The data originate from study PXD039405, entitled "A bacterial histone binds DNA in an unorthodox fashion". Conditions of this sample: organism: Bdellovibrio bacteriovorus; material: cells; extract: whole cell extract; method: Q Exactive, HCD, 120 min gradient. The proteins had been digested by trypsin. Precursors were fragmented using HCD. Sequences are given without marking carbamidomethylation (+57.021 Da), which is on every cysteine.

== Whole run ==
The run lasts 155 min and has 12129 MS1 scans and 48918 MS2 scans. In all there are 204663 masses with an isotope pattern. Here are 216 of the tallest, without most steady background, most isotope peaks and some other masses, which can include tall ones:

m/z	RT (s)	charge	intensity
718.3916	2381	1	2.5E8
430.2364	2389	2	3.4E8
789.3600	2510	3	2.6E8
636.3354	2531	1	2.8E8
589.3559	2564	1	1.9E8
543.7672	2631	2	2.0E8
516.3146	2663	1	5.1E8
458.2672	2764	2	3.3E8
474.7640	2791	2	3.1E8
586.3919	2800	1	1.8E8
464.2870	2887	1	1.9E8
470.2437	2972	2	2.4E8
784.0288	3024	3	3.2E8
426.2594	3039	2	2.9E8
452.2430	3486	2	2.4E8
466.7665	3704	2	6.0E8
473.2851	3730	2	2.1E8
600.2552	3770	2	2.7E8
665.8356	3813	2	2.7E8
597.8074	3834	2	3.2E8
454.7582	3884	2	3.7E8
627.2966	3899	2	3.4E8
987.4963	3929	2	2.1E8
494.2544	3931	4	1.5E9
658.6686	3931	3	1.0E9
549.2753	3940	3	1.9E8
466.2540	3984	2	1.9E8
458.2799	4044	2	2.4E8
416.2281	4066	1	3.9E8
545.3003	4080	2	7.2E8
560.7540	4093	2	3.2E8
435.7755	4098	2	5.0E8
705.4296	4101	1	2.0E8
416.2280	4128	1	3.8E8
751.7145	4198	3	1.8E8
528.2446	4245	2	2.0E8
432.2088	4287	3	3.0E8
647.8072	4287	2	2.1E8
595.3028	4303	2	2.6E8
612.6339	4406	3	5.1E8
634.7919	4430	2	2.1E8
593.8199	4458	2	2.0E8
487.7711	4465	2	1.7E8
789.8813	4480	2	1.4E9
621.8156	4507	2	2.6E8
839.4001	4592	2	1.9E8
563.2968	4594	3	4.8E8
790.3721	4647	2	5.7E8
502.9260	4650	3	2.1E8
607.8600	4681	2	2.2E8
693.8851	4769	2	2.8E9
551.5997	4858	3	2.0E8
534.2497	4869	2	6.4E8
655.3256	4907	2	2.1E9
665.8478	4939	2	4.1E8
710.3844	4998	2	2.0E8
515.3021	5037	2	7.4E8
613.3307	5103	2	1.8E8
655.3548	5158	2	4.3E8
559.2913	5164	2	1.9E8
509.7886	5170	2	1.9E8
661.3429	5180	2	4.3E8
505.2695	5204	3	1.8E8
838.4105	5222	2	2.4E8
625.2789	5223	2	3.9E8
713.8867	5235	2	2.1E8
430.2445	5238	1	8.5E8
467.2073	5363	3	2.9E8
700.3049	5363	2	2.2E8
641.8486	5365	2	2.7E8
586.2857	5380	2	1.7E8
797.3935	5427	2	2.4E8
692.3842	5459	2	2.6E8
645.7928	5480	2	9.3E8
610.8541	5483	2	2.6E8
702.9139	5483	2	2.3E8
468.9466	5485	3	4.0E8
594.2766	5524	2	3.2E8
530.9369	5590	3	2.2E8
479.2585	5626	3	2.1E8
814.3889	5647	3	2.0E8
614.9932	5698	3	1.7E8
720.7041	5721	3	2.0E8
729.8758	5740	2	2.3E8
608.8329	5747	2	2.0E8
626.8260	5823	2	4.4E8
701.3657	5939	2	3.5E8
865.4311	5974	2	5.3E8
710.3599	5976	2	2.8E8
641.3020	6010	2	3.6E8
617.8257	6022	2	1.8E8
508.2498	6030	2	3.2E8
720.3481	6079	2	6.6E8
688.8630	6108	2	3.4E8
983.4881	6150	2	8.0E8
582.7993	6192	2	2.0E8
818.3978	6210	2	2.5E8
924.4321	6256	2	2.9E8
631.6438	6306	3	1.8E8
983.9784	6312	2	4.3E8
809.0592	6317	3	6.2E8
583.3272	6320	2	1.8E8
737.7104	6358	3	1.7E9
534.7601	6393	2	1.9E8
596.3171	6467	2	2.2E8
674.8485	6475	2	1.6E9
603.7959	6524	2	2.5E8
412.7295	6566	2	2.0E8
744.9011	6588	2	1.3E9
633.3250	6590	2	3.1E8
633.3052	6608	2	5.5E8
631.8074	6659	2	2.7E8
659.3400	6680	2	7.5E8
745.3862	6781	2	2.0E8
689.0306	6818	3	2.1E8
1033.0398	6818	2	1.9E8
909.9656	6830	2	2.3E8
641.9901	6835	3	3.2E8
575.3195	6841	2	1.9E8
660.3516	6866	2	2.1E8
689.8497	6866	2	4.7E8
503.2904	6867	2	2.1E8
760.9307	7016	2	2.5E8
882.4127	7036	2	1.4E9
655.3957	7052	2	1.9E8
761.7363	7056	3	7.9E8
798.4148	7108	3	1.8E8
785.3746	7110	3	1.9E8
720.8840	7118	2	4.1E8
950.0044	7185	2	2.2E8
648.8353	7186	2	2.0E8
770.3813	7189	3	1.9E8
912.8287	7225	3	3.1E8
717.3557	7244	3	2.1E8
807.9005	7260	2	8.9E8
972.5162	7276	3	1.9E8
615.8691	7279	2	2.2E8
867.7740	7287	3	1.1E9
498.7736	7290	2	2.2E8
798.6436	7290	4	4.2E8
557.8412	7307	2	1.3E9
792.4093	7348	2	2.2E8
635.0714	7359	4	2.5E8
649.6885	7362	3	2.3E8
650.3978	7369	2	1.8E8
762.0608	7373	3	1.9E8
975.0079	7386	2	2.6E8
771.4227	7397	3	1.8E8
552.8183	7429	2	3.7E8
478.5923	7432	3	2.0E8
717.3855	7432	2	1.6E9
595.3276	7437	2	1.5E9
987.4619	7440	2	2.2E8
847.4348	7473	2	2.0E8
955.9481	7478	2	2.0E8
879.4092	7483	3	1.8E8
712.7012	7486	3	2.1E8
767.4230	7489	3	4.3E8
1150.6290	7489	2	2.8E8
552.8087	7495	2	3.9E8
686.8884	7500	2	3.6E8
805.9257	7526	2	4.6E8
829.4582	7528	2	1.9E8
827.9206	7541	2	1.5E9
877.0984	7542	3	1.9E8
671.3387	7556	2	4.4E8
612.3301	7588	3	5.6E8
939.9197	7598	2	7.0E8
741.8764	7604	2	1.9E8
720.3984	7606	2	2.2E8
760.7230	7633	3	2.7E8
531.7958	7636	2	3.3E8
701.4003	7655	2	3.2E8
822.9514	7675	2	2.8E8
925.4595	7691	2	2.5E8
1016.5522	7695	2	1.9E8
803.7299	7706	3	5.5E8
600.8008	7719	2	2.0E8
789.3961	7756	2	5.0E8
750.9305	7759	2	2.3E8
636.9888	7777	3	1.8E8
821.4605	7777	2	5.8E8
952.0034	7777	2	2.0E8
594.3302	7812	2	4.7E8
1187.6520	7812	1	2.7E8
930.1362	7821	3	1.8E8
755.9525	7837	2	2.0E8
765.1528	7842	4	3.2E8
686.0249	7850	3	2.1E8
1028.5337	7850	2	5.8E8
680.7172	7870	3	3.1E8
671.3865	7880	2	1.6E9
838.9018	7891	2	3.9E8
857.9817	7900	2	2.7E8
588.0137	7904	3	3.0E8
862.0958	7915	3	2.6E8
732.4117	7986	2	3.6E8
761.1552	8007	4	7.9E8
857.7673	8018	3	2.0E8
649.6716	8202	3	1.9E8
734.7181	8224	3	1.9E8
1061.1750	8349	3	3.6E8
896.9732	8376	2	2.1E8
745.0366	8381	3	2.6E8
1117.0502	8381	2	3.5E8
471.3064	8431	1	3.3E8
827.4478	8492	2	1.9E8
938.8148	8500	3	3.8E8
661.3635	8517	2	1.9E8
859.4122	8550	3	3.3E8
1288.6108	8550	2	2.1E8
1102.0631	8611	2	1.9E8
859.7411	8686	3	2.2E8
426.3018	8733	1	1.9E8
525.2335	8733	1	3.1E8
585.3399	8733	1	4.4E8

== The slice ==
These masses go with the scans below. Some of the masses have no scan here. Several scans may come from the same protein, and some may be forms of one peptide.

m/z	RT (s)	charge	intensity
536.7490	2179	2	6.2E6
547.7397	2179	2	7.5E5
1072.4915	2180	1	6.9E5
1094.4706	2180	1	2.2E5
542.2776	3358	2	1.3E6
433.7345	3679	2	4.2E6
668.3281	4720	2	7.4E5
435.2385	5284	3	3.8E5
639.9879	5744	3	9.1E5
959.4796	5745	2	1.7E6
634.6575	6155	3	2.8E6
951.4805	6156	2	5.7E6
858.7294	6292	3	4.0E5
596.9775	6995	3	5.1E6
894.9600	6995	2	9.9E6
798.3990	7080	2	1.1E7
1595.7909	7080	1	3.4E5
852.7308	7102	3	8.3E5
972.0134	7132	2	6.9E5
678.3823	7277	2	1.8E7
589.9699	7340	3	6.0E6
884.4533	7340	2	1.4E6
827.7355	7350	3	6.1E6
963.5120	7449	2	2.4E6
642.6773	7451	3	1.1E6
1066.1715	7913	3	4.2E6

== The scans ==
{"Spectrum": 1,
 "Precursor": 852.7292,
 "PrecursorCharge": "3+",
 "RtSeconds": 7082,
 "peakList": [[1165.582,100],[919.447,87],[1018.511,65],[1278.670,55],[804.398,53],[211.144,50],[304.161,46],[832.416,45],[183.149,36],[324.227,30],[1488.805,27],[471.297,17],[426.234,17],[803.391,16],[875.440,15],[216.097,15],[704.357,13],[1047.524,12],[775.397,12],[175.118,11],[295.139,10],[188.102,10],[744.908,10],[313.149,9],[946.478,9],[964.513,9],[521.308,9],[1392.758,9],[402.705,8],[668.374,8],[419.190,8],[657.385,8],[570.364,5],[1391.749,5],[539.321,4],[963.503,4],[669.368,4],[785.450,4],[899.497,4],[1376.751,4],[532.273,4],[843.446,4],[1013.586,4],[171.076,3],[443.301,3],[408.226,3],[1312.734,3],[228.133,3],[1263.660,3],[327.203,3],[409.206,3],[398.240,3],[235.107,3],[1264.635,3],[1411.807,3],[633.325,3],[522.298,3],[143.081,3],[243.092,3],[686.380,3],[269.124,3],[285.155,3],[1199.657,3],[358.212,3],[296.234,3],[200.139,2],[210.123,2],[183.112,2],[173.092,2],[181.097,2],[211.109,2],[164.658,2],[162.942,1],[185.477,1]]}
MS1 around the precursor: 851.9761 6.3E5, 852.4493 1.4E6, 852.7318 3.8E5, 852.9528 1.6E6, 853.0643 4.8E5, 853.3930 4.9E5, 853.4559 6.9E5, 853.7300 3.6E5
Ion assignments:
  175.118 y1
  804.398 y8
  402.705 y8(2+)
  875.440 y9
  946.478 y10
  1047.524 y11
  235.107 a2
Interpretation: DFPMSVNSASSGETVTAAPASGMVSR
Probability: 0.60
Source protein: Hemolysin-type calcium binding protein / bacteriocin (frpC, Q6ML14), if the peptide is right

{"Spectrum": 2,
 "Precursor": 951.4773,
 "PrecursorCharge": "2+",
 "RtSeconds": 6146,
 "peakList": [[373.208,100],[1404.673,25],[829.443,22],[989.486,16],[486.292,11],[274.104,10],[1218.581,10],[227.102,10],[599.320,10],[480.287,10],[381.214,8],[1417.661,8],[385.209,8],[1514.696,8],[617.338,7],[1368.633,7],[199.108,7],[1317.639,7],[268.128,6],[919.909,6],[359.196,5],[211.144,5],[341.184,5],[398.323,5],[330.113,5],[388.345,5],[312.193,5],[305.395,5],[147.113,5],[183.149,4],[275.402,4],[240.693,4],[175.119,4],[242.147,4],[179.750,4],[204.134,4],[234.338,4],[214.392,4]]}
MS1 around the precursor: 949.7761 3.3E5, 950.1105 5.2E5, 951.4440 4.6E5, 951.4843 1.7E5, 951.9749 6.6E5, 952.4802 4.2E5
Ion assignments:
  147.113 y1
  373.208 y3
  486.292 y4
  617.338 y5
  1218.581 y11
  1317.639 y12
  1404.673 y13
  211.144 b2
  312.193 b3
  599.320 y5-H2O
  381.214 b4-H2O
  480.287 b5-H2O
  183.149 a2
  199.108 int. PT
  227.102 int. PE
  385.209 int. PTSV
Interpretation: IPTSVSVDDSGQVMIPEK
Probability: 0.99
Source protein: Hemolysin-type calcium binding protein / bacteriocin (frpC, Q6ML14)

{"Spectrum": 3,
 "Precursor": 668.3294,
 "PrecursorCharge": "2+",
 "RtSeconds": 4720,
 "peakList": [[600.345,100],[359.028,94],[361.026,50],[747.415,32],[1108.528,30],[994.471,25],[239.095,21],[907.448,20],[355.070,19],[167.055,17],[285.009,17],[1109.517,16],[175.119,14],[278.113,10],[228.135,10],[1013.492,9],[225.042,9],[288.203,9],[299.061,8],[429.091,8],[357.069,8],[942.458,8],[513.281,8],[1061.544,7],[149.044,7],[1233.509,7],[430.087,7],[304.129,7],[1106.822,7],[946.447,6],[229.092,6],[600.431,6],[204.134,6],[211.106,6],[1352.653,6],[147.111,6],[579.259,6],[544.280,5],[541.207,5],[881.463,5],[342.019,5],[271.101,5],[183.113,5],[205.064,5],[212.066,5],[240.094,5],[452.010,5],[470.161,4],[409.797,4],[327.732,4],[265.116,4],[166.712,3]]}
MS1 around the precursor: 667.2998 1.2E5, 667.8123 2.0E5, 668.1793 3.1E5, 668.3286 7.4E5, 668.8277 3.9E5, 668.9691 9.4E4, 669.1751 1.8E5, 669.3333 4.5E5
Ion assignments:
  175.119 y1
  288.203 y2
  600.345 y5
  747.415 y6
  907.448 y7
  994.471 y8
  1108.528 y9
  228.135 b2
  211.106 b2-NH3
Interpretation: LNNSCFPTNLR
Probability: 0.99
Source protein: Hemolysin-type calcium binding protein / bacteriocin (frpC, Q6ML14)

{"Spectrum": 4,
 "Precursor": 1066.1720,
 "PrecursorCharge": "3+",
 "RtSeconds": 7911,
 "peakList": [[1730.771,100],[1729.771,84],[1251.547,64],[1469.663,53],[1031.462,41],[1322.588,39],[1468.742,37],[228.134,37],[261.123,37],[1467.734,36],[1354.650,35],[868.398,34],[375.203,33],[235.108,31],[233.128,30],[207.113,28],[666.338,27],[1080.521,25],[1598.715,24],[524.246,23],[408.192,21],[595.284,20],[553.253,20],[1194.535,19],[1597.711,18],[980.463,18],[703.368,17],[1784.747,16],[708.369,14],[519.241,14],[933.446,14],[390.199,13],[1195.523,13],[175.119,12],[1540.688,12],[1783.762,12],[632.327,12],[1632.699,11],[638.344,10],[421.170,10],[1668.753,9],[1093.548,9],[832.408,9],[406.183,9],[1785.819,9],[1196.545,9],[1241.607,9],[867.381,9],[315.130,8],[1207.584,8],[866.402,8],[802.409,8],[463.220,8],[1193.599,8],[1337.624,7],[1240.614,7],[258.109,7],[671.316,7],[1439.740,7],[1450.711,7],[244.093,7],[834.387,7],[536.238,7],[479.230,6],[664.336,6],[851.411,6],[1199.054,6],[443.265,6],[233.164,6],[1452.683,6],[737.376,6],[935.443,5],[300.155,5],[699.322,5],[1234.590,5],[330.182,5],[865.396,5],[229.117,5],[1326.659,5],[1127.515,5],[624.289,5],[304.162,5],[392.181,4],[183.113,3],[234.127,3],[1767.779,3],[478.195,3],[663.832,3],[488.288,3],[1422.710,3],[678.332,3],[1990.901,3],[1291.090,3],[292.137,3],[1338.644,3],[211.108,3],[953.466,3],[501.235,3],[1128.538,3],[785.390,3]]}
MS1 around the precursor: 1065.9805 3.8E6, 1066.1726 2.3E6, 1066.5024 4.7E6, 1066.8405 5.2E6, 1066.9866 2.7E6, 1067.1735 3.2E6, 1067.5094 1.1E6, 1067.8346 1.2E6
Ion assignments:
  175.119 y1
  304.162 y2
  524.246 y4
  595.284 y5
  708.369 y6
  868.398 y7
  1031.462 y8
  1194.535 y9
  1251.547 y10
  1322.588 y11
  1469.663 y12
  1729.771 y14
  865.396 y14(2+)
  228.134 b2
  375.203 b3
  488.288 b4
  802.409 b7
  1093.548 b10
  1207.584 b11
  1354.650 b12
  1467.734 b13
  211.108 b2-NH3
  785.390 b7-NH3
  1337.624 b12-NH3
  1450.711 b13-NH3
  1326.659 a12
  1439.740 a13
  233.128 int. PY-CO
  244.093 int. EN
  261.123 int. PY
  315.130 int. ENA
  406.183 int. PGHN
  408.192 int. PYF
  421.170 int. AGYE
  479.230 int. PYFA
  553.253 int. PGHNF
  666.338 int. PGHNFI
  1468.742 b13 M+1
  1730.771 y14 M+1
Interpretation: INFIENAPGHNFIPYFAGYYCLAGYER
Probability: 0.99
Source protein: Outer membrane protein beta-barrel domain-containing protein (Bd3226, Q6MID6)

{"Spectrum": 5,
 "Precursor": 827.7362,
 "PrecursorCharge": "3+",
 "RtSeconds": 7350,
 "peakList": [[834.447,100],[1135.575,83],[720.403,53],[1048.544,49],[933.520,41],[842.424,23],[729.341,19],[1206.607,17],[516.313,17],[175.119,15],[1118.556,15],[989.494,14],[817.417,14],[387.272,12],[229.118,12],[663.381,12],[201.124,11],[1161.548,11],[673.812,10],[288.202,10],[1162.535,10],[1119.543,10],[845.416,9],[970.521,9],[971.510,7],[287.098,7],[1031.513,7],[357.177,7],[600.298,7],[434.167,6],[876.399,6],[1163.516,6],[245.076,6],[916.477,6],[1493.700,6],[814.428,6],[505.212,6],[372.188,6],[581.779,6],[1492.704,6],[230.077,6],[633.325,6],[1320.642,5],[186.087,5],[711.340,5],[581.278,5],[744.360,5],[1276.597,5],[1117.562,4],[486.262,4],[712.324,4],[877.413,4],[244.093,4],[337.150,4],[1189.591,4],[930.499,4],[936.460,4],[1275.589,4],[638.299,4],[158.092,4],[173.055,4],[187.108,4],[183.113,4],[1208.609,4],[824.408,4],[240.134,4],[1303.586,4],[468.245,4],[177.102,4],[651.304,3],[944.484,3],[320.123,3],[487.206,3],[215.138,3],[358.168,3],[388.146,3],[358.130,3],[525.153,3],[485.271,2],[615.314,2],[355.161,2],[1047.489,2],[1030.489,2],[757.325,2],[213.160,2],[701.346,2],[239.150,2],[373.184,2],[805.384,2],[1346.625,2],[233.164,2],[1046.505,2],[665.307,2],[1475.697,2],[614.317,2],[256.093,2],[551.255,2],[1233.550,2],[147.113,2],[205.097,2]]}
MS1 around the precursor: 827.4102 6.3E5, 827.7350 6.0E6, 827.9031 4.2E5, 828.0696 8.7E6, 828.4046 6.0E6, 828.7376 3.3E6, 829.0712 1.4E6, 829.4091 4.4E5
Ion assignments:
  175.119 y1
  288.202 y2
  387.272 y3
  516.313 y4
  663.381 y5
  720.403 y6
  834.447 y7
  933.520 y8
  1048.544 y9
  1135.575 y10
  1206.607 y11
  1320.642 y12
  1492.704 y14
  229.118 b2
  357.177 b3
  485.271 b4
  600.298 b5
  729.341 b6
  842.424 b7
  989.494 b8
  1046.505 b9
  1161.548 b10
  581.278 b10(2+)
  1275.589 b11
  638.299 b11(2+)
  1346.625 b12
  673.812 b12(2+)
  158.092 y1-NH3
  817.417 y7-NH3
  916.477 y8-NH3
  1031.513 y9-NH3
  1117.562 y10-H2O
  1118.556 y10-NH3
  1189.591 y11-NH3
  468.245 b4-NH3
  711.340 b6-H2O
  712.324 b6-NH3
  824.408 b7-H2O
  665.307 b12-NH3(2+)
  201.124 a2
  701.346 a6
  814.428 a7
  173.055 int. GD
  177.102 int. FG-CO
  186.087 int. NA
  205.097 int. FG
  213.160 int. VL
  230.077 int. DN
  244.093 int. DQ
  245.076 int. DE
  287.098 int. GDN
  320.123 int. FGD
  372.188 int. DQK
  388.146 int. DNAS
  434.167 int. FGDN
  581.779 b10(2+) M+1
  1276.597 b11 M+1
  1493.700 y14 M+1
Interpretation: IDQKDELFGDNASDVNGFEVLR
Probability: 0.99
Source protein: Hemolysin-type calcium binding protein / bacteriocin (frpC, Q6ML14)

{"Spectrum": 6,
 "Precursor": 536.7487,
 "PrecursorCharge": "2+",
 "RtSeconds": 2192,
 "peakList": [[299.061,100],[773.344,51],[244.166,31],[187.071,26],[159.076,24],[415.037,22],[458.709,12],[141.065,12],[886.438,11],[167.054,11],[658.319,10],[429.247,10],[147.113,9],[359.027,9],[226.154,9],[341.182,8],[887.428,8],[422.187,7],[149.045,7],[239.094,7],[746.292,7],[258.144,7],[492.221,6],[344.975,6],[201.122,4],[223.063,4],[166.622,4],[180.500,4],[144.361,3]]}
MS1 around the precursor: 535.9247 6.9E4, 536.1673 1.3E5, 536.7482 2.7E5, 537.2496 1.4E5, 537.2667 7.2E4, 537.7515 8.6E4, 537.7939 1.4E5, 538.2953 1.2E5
Ion assignments:
  147.113 y1
  244.166 y2
  429.247 y4
  658.319 y6
  773.344 y7
  886.438 y8
  187.071 b2
  226.154 y2-H2O
  341.182 y3-NH3
  159.076 a2
Interpretation: GEIDNDANPK
Probability: 0.99
Source protein: Outer membrane protein beta-barrel domain-containing protein (Bd3226, Q6MID6)

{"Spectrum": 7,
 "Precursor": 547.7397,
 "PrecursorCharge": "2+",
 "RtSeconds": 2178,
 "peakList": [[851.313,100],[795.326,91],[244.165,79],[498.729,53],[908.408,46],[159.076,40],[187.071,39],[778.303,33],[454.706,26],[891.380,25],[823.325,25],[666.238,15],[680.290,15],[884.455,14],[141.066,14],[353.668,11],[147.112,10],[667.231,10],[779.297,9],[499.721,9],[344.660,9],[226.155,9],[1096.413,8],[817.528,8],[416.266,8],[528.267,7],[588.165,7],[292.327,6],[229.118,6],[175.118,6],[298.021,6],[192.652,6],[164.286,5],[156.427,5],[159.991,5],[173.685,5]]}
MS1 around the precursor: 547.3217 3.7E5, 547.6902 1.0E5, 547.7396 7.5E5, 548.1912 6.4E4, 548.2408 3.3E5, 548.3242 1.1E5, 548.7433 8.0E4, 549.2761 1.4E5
Compared with scan 6, this peptide measures about 21.98 Da heavier. Recurring here: that scan's b2, y1 and y2. Moved by the same mass: that scan's y6 to 680.290, y7 to 795.326, y8 to 908.408.
Ion assignments:
  147.112 y1
  244.165 y2
  680.290 y6
  795.326 y7
  908.408 y8
  454.706 y8(2+)
  187.071 b2
  666.238 b6
  851.313 b8
  226.155 y2-H2O
  778.303 y7-NH3
  891.380 y8-NH3
  159.076 a2
  229.118 int. ID
Interpretation: GEIDNDANPK with a sodium ion in place of a proton (+21.982 Da) (unlocalised)
Probability: 0.90
Source protein: Outer membrane protein beta-barrel domain-containing protein (Bd3226, Q6MID6)

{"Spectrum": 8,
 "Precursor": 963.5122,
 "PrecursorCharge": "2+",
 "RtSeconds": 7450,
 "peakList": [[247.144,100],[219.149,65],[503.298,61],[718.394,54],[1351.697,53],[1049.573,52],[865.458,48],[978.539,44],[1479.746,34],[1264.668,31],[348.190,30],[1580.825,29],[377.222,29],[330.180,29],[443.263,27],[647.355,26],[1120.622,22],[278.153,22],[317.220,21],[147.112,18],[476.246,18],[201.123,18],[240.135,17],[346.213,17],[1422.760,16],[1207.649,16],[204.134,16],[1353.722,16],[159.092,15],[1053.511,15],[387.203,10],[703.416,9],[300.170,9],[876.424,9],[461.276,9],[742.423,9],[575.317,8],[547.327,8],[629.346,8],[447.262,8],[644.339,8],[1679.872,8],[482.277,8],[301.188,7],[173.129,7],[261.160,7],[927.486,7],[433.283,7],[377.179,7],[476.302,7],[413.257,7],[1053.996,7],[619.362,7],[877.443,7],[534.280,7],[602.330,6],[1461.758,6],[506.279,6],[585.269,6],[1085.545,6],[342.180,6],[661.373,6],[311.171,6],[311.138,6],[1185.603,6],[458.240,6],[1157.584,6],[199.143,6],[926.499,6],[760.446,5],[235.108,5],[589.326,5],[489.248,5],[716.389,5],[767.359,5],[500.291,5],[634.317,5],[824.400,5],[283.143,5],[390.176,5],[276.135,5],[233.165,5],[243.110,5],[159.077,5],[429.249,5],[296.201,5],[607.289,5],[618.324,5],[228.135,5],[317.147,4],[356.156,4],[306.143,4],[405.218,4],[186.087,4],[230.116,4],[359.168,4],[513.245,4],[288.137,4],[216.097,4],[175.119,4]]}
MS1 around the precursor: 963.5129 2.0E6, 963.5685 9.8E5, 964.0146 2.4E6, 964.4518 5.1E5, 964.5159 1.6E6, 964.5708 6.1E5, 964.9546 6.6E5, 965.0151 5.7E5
Ion assignments:
  147.112 y1
  278.153 y2
  377.222 y3
  547.327 y5
  661.373 y6
  718.394 y7
  865.458 y8
  978.539 y9
  1049.573 y10
  1120.622 y11
  1207.649 y12
  1264.668 y13
  1351.697 y14
  1422.760 y15
  1479.746 y16
  1580.825 y17
  1679.872 y18
  247.144 b2
  346.213 b3
  447.262 b4
  575.317 b6
  877.443 b10
  1461.758 y16-H2O
  429.249 b4-H2O
  644.339 b7-H2O
  219.149 a2
  159.077 int. TG
  173.129 int. VT-CO
  186.087 int. NA
  199.143 int. VV
  201.123 int. VT
  216.097 int. GAS
  230.116 int. TGA
  233.165 int. LF-CO
  243.110 int. GNA
  261.160 int. LF
  317.147 int. TGAS
  390.176 int. FGNA
Interpretation: FVVTGASGSAALFGNAVVMK
Probability: 0.99
Source protein: Hemolysin-type calcium binding protein / bacteriocin (frpC, Q6ML14)

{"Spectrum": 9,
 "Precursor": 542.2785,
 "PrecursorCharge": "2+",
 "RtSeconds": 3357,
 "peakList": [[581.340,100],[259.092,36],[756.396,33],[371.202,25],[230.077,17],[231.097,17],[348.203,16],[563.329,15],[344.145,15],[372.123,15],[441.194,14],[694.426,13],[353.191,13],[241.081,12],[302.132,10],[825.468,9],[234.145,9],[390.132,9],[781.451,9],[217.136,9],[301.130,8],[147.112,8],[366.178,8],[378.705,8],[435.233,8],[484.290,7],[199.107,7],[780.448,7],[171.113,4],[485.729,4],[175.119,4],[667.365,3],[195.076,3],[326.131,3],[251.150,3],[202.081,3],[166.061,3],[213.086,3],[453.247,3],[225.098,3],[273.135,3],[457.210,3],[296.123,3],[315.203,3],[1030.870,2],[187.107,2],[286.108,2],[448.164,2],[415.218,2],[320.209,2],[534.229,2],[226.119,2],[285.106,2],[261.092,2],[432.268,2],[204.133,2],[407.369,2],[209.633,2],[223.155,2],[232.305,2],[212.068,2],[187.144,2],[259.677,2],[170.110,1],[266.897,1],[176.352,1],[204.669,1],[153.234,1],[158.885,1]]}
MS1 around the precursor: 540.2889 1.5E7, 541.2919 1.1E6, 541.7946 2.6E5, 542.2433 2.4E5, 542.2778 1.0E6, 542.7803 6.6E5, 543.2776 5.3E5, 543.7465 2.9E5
Ion assignments:
  147.112 y1
  234.145 y2
  371.202 y3
  484.290 y4
  581.340 y5
  694.426 y6
  825.468 y7
  259.092 b2
  390.132 b3
  353.191 y3-H2O
  563.329 y5-H2O
  241.081 b2-H2O
  372.123 b3-H2O
  231.097 a2
  223.155 int. LH-CO
  225.098 int. HS
  251.150 int. LH
  261.092 int. EM
  348.203 int. PLH
  435.233 int. PLHS
Interpretation: EEMIPLHSK
Probability: 0.99
Source protein: Hemolysin-type calcium binding protein / bacteriocin (frpC, Q6ML14)

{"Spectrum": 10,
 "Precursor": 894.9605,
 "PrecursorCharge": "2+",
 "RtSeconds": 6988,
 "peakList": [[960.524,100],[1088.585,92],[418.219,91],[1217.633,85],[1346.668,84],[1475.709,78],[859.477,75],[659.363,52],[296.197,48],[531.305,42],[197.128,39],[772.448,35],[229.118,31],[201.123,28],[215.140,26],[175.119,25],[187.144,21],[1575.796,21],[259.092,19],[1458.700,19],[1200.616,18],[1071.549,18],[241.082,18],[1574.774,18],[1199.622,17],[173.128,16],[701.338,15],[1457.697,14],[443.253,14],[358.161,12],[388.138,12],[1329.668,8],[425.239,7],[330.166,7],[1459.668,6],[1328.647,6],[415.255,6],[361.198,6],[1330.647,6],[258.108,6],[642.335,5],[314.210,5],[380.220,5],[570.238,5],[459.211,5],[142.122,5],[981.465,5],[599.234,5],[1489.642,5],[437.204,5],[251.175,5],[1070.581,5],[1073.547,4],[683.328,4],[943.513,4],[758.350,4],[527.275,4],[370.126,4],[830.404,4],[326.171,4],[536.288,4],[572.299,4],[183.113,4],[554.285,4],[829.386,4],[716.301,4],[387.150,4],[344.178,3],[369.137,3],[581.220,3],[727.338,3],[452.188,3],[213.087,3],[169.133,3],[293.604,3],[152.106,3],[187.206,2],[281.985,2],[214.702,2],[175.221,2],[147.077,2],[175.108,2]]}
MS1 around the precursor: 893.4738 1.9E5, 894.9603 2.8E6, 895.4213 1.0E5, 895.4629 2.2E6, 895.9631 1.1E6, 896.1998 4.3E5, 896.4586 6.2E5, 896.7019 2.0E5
Ion assignments:
  175.119 y1
  361.198 y2
  418.219 y3
  531.305 y4
  659.363 y5
  772.448 y6
  859.477 y7
  960.524 y8
  1088.585 y9
  1217.633 y10
  1346.668 y11
  1475.709 y12
  1574.774 y13
  215.140 b2
  314.210 b3
  443.253 b4
  572.299 b5
  701.338 b6
  829.386 b7
  344.178 y2-NH3
  642.335 y5-NH3
  943.513 y8-NH3
  1070.581 y9-H2O
  1071.549 y9-NH3
  536.288 y9-NH3(2+)
  1199.622 y10-H2O
  1200.616 y10-NH3
  1328.647 y11-H2O
  1457.697 y12-H2O
  1458.700 y12-NH3
  197.128 b2-H2O
  296.197 b3-H2O
  425.239 b4-H2O
  554.285 b5-H2O
  683.328 b6-H2O
  187.144 a2
  415.255 a4
  173.128 int. TV-CO
  183.113 int. TV-H2O
  201.123 int. TV
  229.118 int. VE
  241.082 int. EE-H2O
  258.108 int. EQ
  259.092 int. EE
  330.166 int. TVE
  358.161 int. VEE
  370.126 int. EEE-H2O
  387.150 int. EEQ
  388.138 int. EEE
  459.211 int. TVEE
Interpretation: LTVEEEQTSLQLGWR
Probability: 0.99
Source protein: Outer membrane protein beta-barrel domain-containing protein (Bd3226, Q6MID6)

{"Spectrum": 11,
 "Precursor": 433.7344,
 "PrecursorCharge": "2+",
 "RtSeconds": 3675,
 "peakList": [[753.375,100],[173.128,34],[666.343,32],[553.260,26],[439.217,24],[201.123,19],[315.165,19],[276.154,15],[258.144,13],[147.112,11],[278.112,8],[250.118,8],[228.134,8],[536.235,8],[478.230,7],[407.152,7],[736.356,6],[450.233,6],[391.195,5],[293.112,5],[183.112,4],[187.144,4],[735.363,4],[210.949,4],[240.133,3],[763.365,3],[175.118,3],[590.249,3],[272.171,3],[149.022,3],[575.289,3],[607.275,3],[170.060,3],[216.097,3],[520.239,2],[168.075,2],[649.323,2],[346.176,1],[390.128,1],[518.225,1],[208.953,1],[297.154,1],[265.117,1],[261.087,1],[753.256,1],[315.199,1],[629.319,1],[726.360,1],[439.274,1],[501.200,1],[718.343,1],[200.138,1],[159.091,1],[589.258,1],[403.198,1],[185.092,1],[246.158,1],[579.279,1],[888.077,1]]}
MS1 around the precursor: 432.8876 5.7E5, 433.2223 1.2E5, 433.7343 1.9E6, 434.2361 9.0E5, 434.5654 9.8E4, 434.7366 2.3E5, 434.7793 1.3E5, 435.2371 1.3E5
Ion assignments:
  147.112 y1
  276.154 y2
  439.217 y3
  553.260 y4
  666.343 y5
  753.375 y6
  201.123 b2
  258.144 y2-H2O
  536.235 y4-NH3
  649.323 y5-NH3
  735.363 y6-H2O
  736.356 y6-NH3
  183.112 b2-H2O
  173.128 a2
  200.138 int. LN-CO
  228.134 int. LN
  250.118 int. NY-CO
  265.117 int. YE-CO
  278.112 int. NY
  293.112 int. YE
  297.154 int. SLN-H2O
  315.165 int. SLN
  391.195 int. LNY
  407.152 int. NYE
  478.230 int. SLNY
  520.239 int. LNYE
Interpretation: ISLNYEK
Probability: 0.99
Source protein: Hemolysin-type calcium binding protein / bacteriocin (frpC, Q6ML14)

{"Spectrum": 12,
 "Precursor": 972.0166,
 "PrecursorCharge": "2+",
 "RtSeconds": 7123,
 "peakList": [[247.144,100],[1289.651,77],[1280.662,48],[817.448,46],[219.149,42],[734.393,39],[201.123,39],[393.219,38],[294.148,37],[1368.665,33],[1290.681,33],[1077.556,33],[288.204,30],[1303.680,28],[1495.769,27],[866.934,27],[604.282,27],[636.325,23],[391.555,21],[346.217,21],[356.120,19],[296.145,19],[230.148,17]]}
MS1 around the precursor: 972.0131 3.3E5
Ion assignments:
  294.148 y2
  393.219 y3
  734.393 y7
  1280.662 y13
  1495.769 y16
  247.144 b2
  346.217 b3
  219.149 a2
  201.123 int. VT
Interpretation: FVVTGASGSAALFGNAVVM[+15.9949]K selected as M+1
Probability: 0.90
Source protein: Hemolysin-type calcium binding protein / bacteriocin (frpC, Q6ML14)

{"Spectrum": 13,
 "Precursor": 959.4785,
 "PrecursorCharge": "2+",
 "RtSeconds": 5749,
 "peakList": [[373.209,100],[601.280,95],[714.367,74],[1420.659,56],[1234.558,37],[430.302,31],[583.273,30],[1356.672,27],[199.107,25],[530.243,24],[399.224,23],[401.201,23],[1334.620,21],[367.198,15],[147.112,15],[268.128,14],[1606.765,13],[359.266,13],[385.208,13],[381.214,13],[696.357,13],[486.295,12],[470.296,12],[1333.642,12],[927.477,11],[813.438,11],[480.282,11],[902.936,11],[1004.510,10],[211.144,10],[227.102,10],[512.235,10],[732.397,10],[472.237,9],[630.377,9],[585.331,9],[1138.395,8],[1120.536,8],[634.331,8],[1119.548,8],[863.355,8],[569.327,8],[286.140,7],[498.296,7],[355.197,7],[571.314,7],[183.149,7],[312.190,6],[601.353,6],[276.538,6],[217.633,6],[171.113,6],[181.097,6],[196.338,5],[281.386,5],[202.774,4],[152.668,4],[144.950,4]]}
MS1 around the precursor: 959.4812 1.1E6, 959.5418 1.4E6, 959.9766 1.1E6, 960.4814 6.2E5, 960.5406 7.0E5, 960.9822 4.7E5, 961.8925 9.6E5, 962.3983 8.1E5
Compared with scan 2, this peptide measures about 16.00 Da heavier. Shared peaks include scan 2's b2, b3, y1, y3 and y4. Shifted by that mass: scan 2's y11 to 1234.558, y12 to 1333.642, y13 to 1420.659.
Ion assignments:
  147.112 y1
  373.209 y3
  486.295 y4
  732.397 y6
  1004.510 y9
  1119.548 y10
  1234.558 y11
  1333.642 y12
  1420.659 y13
  1606.765 y15
  902.936 y17(2+)
  211.144 b2
  312.190 b3
  399.224 b4
  498.296 b5
  585.331 b6
  355.197 y3-H2O
  569.327 y5-CH4SO
  1356.672 y13-CH4SO
  381.214 b4-H2O
  480.282 b5-H2O
  183.149 a2
  470.296 a5
  927.477 prec-CH4SO(2+)
  268.128 int. PTS-H2O
  286.140 int. PTS
  385.208 int. PTSV
  401.201 int. VSVD
  472.237 int. PTSVS
Interpretation: IPTSVSVDDSGQVM[+15.9949]IPEK
Probability: 0.99
Source protein: Hemolysin-type calcium binding protein / bacteriocin (frpC, Q6ML14)

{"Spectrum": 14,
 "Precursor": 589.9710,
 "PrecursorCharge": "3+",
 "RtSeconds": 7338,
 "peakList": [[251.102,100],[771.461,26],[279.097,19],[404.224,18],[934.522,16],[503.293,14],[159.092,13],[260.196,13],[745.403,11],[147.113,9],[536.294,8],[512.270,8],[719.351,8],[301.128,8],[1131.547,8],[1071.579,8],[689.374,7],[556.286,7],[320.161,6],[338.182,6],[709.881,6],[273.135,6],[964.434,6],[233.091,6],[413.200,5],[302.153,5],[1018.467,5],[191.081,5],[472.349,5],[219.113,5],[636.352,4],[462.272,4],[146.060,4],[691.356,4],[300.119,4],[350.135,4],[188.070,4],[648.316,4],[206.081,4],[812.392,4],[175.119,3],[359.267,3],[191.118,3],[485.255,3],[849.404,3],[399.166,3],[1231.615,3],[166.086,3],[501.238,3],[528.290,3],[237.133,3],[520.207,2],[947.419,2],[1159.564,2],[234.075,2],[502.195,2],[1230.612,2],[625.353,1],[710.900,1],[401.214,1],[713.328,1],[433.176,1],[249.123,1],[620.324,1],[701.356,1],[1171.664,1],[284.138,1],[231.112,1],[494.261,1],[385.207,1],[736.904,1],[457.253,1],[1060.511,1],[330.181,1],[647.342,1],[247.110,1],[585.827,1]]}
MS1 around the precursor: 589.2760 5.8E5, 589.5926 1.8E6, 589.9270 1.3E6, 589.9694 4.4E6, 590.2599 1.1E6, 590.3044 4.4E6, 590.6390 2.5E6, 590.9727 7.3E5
Ion assignments:
  147.113 y1
  260.196 y2
  359.267 y3
  472.349 y4
  771.461 y7
  934.522 y8
  1071.579 y9
  536.294 y9(2+)
  585.827 y10(2+)
  636.352 y11(2+)
  709.881 y12(2+)
  745.403 y13(2+)
  279.097 b2
  350.135 b3
  251.102 a2
  191.118 int. AF-CO
  219.113 int. AF
  231.112 int. FT-H2O
  237.133 int. VH
  249.123 int. FT
  273.135 int. HY-CO
  300.119 int. PSD
  301.128 int. HY
  320.161 int. AFT
  338.182 int. TVH
  413.200 int. PSDL
  512.270 int. PSDLV
  625.353 int. PSDLVL
Interpretation: DYAFTVHYPSDLVLK
Probability: 0.99
Source protein: Hemolysin-type calcium binding protein / bacteriocin (frpC, Q6ML14)
Likely co-fragmented peptide: VM[+15.9949]DASPWDCWVGTAR (3+, m/z 589.59): y1 175.119, b2 247.110, y4 404.224, b4 433.176, y5 503.293, b5 520.207, y6 689.374, y7 849.404, y8 964.434

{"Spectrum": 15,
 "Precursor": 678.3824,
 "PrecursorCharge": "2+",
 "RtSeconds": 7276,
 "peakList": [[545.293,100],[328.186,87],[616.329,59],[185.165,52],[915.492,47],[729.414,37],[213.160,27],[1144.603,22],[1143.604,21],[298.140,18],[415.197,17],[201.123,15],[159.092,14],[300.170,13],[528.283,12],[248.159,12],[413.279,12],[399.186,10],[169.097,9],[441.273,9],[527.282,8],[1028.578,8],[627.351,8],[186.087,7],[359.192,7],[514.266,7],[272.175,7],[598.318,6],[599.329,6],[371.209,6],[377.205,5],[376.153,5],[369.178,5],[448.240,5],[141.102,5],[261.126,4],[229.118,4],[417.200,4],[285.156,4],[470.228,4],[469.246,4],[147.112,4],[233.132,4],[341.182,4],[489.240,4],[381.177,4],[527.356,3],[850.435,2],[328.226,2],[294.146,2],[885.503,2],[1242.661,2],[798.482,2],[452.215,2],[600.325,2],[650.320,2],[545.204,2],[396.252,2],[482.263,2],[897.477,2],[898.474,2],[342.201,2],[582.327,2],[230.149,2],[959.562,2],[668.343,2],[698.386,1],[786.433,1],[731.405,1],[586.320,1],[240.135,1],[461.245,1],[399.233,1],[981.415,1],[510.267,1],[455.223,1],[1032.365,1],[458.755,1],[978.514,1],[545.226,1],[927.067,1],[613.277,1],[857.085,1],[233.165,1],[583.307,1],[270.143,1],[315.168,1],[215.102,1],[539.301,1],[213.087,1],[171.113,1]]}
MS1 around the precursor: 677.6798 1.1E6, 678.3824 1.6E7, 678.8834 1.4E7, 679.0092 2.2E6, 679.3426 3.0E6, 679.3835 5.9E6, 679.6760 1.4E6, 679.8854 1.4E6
Ion assignments:
  147.112 y1
  248.159 y2
  377.205 y3
  448.240 y4
  545.293 y5
  616.329 y6
  729.414 y7
  915.492 y8
  1028.578 y9
  1143.604 y10
  1242.661 y11
  213.160 b2
  328.186 b3
  441.273 b4
  627.351 b5
  230.149 y2-H2O
  359.192 y3-H2O
  527.282 y5-H2O
  598.318 y6-H2O
  897.477 y8-H2O
  898.474 y8-NH3
  185.165 a2
  141.102 int. AP-CO
  169.097 int. AP
  201.123 int. DI-CO
  215.102 int. VD
  229.118 int. DI
  240.135 int. APA
  272.175 int. IW-CO
  298.140 int. PAE
  300.170 int. IW
  369.178 int. APAE
  371.209 int. WLA
  399.186 int. PAET
  415.197 int. DIW
  514.266 int. VDIW
  528.283 int. DIWL
  159.092 imm(W)
  1144.603 y10 M+1
Interpretation: IVDIWLAPAETK
Probability: 0.99
Source protein: Hemolysin-type calcium binding protein / bacteriocin (frpC, Q6ML14)

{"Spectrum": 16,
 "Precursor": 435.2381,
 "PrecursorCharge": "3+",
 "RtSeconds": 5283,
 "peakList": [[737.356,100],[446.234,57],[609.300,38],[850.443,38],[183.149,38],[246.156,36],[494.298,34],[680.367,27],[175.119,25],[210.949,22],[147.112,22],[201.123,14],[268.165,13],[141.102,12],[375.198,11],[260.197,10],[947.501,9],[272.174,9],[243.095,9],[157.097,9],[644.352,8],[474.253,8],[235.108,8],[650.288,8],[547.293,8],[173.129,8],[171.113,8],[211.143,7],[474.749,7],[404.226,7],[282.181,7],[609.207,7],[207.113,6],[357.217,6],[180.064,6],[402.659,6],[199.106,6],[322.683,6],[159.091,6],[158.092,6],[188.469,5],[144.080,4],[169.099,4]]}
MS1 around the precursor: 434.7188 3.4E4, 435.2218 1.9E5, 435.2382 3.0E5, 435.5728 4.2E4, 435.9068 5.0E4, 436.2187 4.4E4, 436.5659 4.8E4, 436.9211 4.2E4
Ion assignments:
  175.119 y1
  246.156 y2
  375.198 y3
  446.234 y4
  609.300 y5
  737.356 y7
  850.443 y8
  947.501 y9
  474.253 y9(2+)
  157.097 b2
  357.217 b4
  158.092 y1-NH3
  171.113 int. IG
  173.129 int. VT-CO
  183.149 int. PI-CO
  199.106 int. TP
  201.123 int. VT
  207.113 int. AY-CO
  211.143 int. PI
  235.108 int. AY
  268.165 int. PIG
Interpretation: GVVTPIGAYAEAR
Probability: 0.99
Source protein: Hemolysin-type calcium binding protein / bacteriocin (frpC, Q6ML14)

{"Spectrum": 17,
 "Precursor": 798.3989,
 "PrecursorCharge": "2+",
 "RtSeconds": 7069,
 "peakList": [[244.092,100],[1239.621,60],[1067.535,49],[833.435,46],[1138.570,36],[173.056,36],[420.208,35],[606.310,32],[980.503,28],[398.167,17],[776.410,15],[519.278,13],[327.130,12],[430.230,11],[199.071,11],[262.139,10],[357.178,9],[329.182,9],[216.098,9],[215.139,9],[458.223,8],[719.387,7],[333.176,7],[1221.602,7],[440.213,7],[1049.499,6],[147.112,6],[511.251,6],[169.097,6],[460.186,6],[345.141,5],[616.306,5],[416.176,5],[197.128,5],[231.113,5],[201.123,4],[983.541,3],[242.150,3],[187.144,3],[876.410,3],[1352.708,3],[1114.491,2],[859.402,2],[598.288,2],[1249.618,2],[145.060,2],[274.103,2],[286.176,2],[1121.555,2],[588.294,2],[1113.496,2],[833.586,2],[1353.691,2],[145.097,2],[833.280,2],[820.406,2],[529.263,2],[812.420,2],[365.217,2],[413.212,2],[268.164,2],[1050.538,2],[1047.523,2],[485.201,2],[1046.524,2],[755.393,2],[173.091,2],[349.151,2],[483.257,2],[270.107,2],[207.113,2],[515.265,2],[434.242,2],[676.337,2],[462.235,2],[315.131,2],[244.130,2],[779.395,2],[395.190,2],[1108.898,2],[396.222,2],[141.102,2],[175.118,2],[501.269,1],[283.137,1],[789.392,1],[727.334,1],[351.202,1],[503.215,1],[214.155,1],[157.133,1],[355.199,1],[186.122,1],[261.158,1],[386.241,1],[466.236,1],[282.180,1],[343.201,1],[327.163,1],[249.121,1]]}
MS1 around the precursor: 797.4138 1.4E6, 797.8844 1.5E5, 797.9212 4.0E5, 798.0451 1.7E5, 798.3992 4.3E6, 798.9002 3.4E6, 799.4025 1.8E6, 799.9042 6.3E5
Ion assignments:
  147.112 y1
  262.139 y2
  333.176 y3
  420.208 y4
  519.278 y5
  606.310 y6
  719.387 y7
  776.410 y8
  833.435 y9
  980.503 y10
  1067.535 y11
  1138.570 y12
  1239.621 y13
  1352.708 y14
  173.056 b2
  244.092 b3
  357.178 b4
  458.223 b5
  529.263 b6
  244.130 y2-H2O
  501.269 y5-H2O
  588.294 y6-H2O
  1121.555 y12-NH3
  1221.602 y13-H2O
  440.213 b5-H2O
  511.251 b6-H2O
  598.288 b7-H2O
  145.060 a2
  216.098 a3
  329.182 a4
  430.230 a5
  789.392 prec-H2O(2+)
  145.097 int. TA-CO
  173.091 int. TA
  187.144 int. IT-CO
  197.128 int. IT-H2O
  201.123 int. IS
  215.139 int. IT
  242.150 int. GAI
  268.164 int. AIT-H2O
  274.103 int. SAD
  286.176 int. AIT
  349.151 int. SFGG
Interpretation: DGAITASFGGISVSADK
Probability: 0.99
Source protein: Hemolysin-type calcium binding protein / bacteriocin (frpC, Q6ML14)

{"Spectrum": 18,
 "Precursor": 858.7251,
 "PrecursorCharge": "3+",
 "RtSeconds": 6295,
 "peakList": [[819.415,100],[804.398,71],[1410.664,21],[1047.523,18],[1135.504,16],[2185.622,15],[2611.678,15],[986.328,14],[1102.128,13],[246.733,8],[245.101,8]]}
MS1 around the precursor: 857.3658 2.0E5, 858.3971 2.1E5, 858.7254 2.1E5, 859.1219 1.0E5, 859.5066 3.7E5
Ion assignments:
  804.398 y8
  1047.523 y11
Interpretation: DFPM[+15.9949]SVN[+0.9840]SASSGETVTAAPASGMVSR selected as M+1
Probability: 0.35
Alternative assignments: DFPM[+15.9949]SVNSASSGETVTAAPASGMVSR selected as M+2, probability 0.25
The 1 Da shift has two readings: isotope or deamidation.
Source protein: Hemolysin-type calcium binding protein / bacteriocin (frpC, Q6ML14), if the peptide is right

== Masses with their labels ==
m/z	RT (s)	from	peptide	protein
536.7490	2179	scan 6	GEIDNDANPK	Outer membrane protein beta-barrel domain-containing protein (Q6MID6)
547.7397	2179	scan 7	GEIDNDANPK + a sodium ion in place of a proton (+21.982 Da) (site open)	Outer membrane protein beta-barrel domain-containing protein (Q6MID6)
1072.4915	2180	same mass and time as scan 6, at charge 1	GEIDNDANPK	Outer membrane protein beta-barrel domain-containing protein (Q6MID6)
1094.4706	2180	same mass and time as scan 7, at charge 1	GEIDNDANPK plus a sodium ion in place of a proton (+21.982 Da), site not determined	Outer membrane protein beta-barrel domain-containing protein (Q6MID6)
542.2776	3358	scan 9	EEMIPLHSK	frpC
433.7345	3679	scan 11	ISLNYEK	frpC
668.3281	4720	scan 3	LNNSCFPTNLR	frpC
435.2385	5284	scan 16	GVVTPIGAYAEAR	frpC
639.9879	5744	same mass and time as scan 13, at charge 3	IPTSVSVDDSGQVM[+15.9949]IPEK	frpC
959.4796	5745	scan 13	IPTSVSVDDSGQVM[+15.9949]IPEK	frpC
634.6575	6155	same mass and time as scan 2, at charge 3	IPTSVSVDDSGQVMIPEK	frpC
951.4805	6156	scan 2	IPTSVSVDDSGQVMIPEK	frpC
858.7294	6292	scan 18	DFPM[+15.9949]SVN[+0.9840]SASSGETVTAAPASGMVSR selected as M+1 (only a guess)	frpC, if the peptide is right
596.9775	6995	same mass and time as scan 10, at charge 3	LTVEEEQTSLQLGWR	Outer membrane protein beta-barrel domain-containing protein (Q6MID6)
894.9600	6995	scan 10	LTVEEEQTSLQLGWR	Outer membrane protein beta-barrel domain-containing protein (Q6MID6)
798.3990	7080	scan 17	DGAITASFGGISVSADK	frpC
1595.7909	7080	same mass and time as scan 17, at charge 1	DGAITASFGGISVSADK	frpC
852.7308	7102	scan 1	DFPMSVNSASSGETVTAAPASGMVSR (uncertain)	frpC, if the peptide is right
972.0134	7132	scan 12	FVVTGASGSAALFGNAVVM[+15.9949]K selected as M+1	frpC
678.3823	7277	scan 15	IVDIWLAPAETK	frpC
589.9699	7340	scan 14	DYAFTVHYPSDLVLK	frpC
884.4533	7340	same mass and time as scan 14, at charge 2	DYAFTVHYPSDLVLK	frpC
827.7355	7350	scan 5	IDQKDELFGDNASDVNGFEVLR	frpC
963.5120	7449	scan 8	FVVTGASGSAALFGNAVVMK	frpC
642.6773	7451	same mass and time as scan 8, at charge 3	FVVTGASGSAALFGNAVVMK	frpC
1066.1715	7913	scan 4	INFIENAPGHNFIPYFAGYYCLAGYER	Outer membrane protein beta-barrel domain-containing protein (Q6MID6)

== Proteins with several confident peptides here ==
- Scans 2, 3, 5, 8, 9, 11, 12, 13, 14, 15, 16 and 17: 10 peptides of Hemolysin-type calcium binding protein / bacteriocin (frpC, Q6ML14). These scans cover residues 65-75, 99-113, 129-148, 151-168, 212-228, 298-319, 354-362, 366-385 and 403-414 of its 418 residues. Scans 1 and 18 may belong here too.
- Scans 4, 6, 7 and 10: 3 peptides of Outer membrane protein beta-barrel domain-containing protein (Bd3226, Q6MID6). These scans cover residues 211-237 and 278-302 of its 305 residues.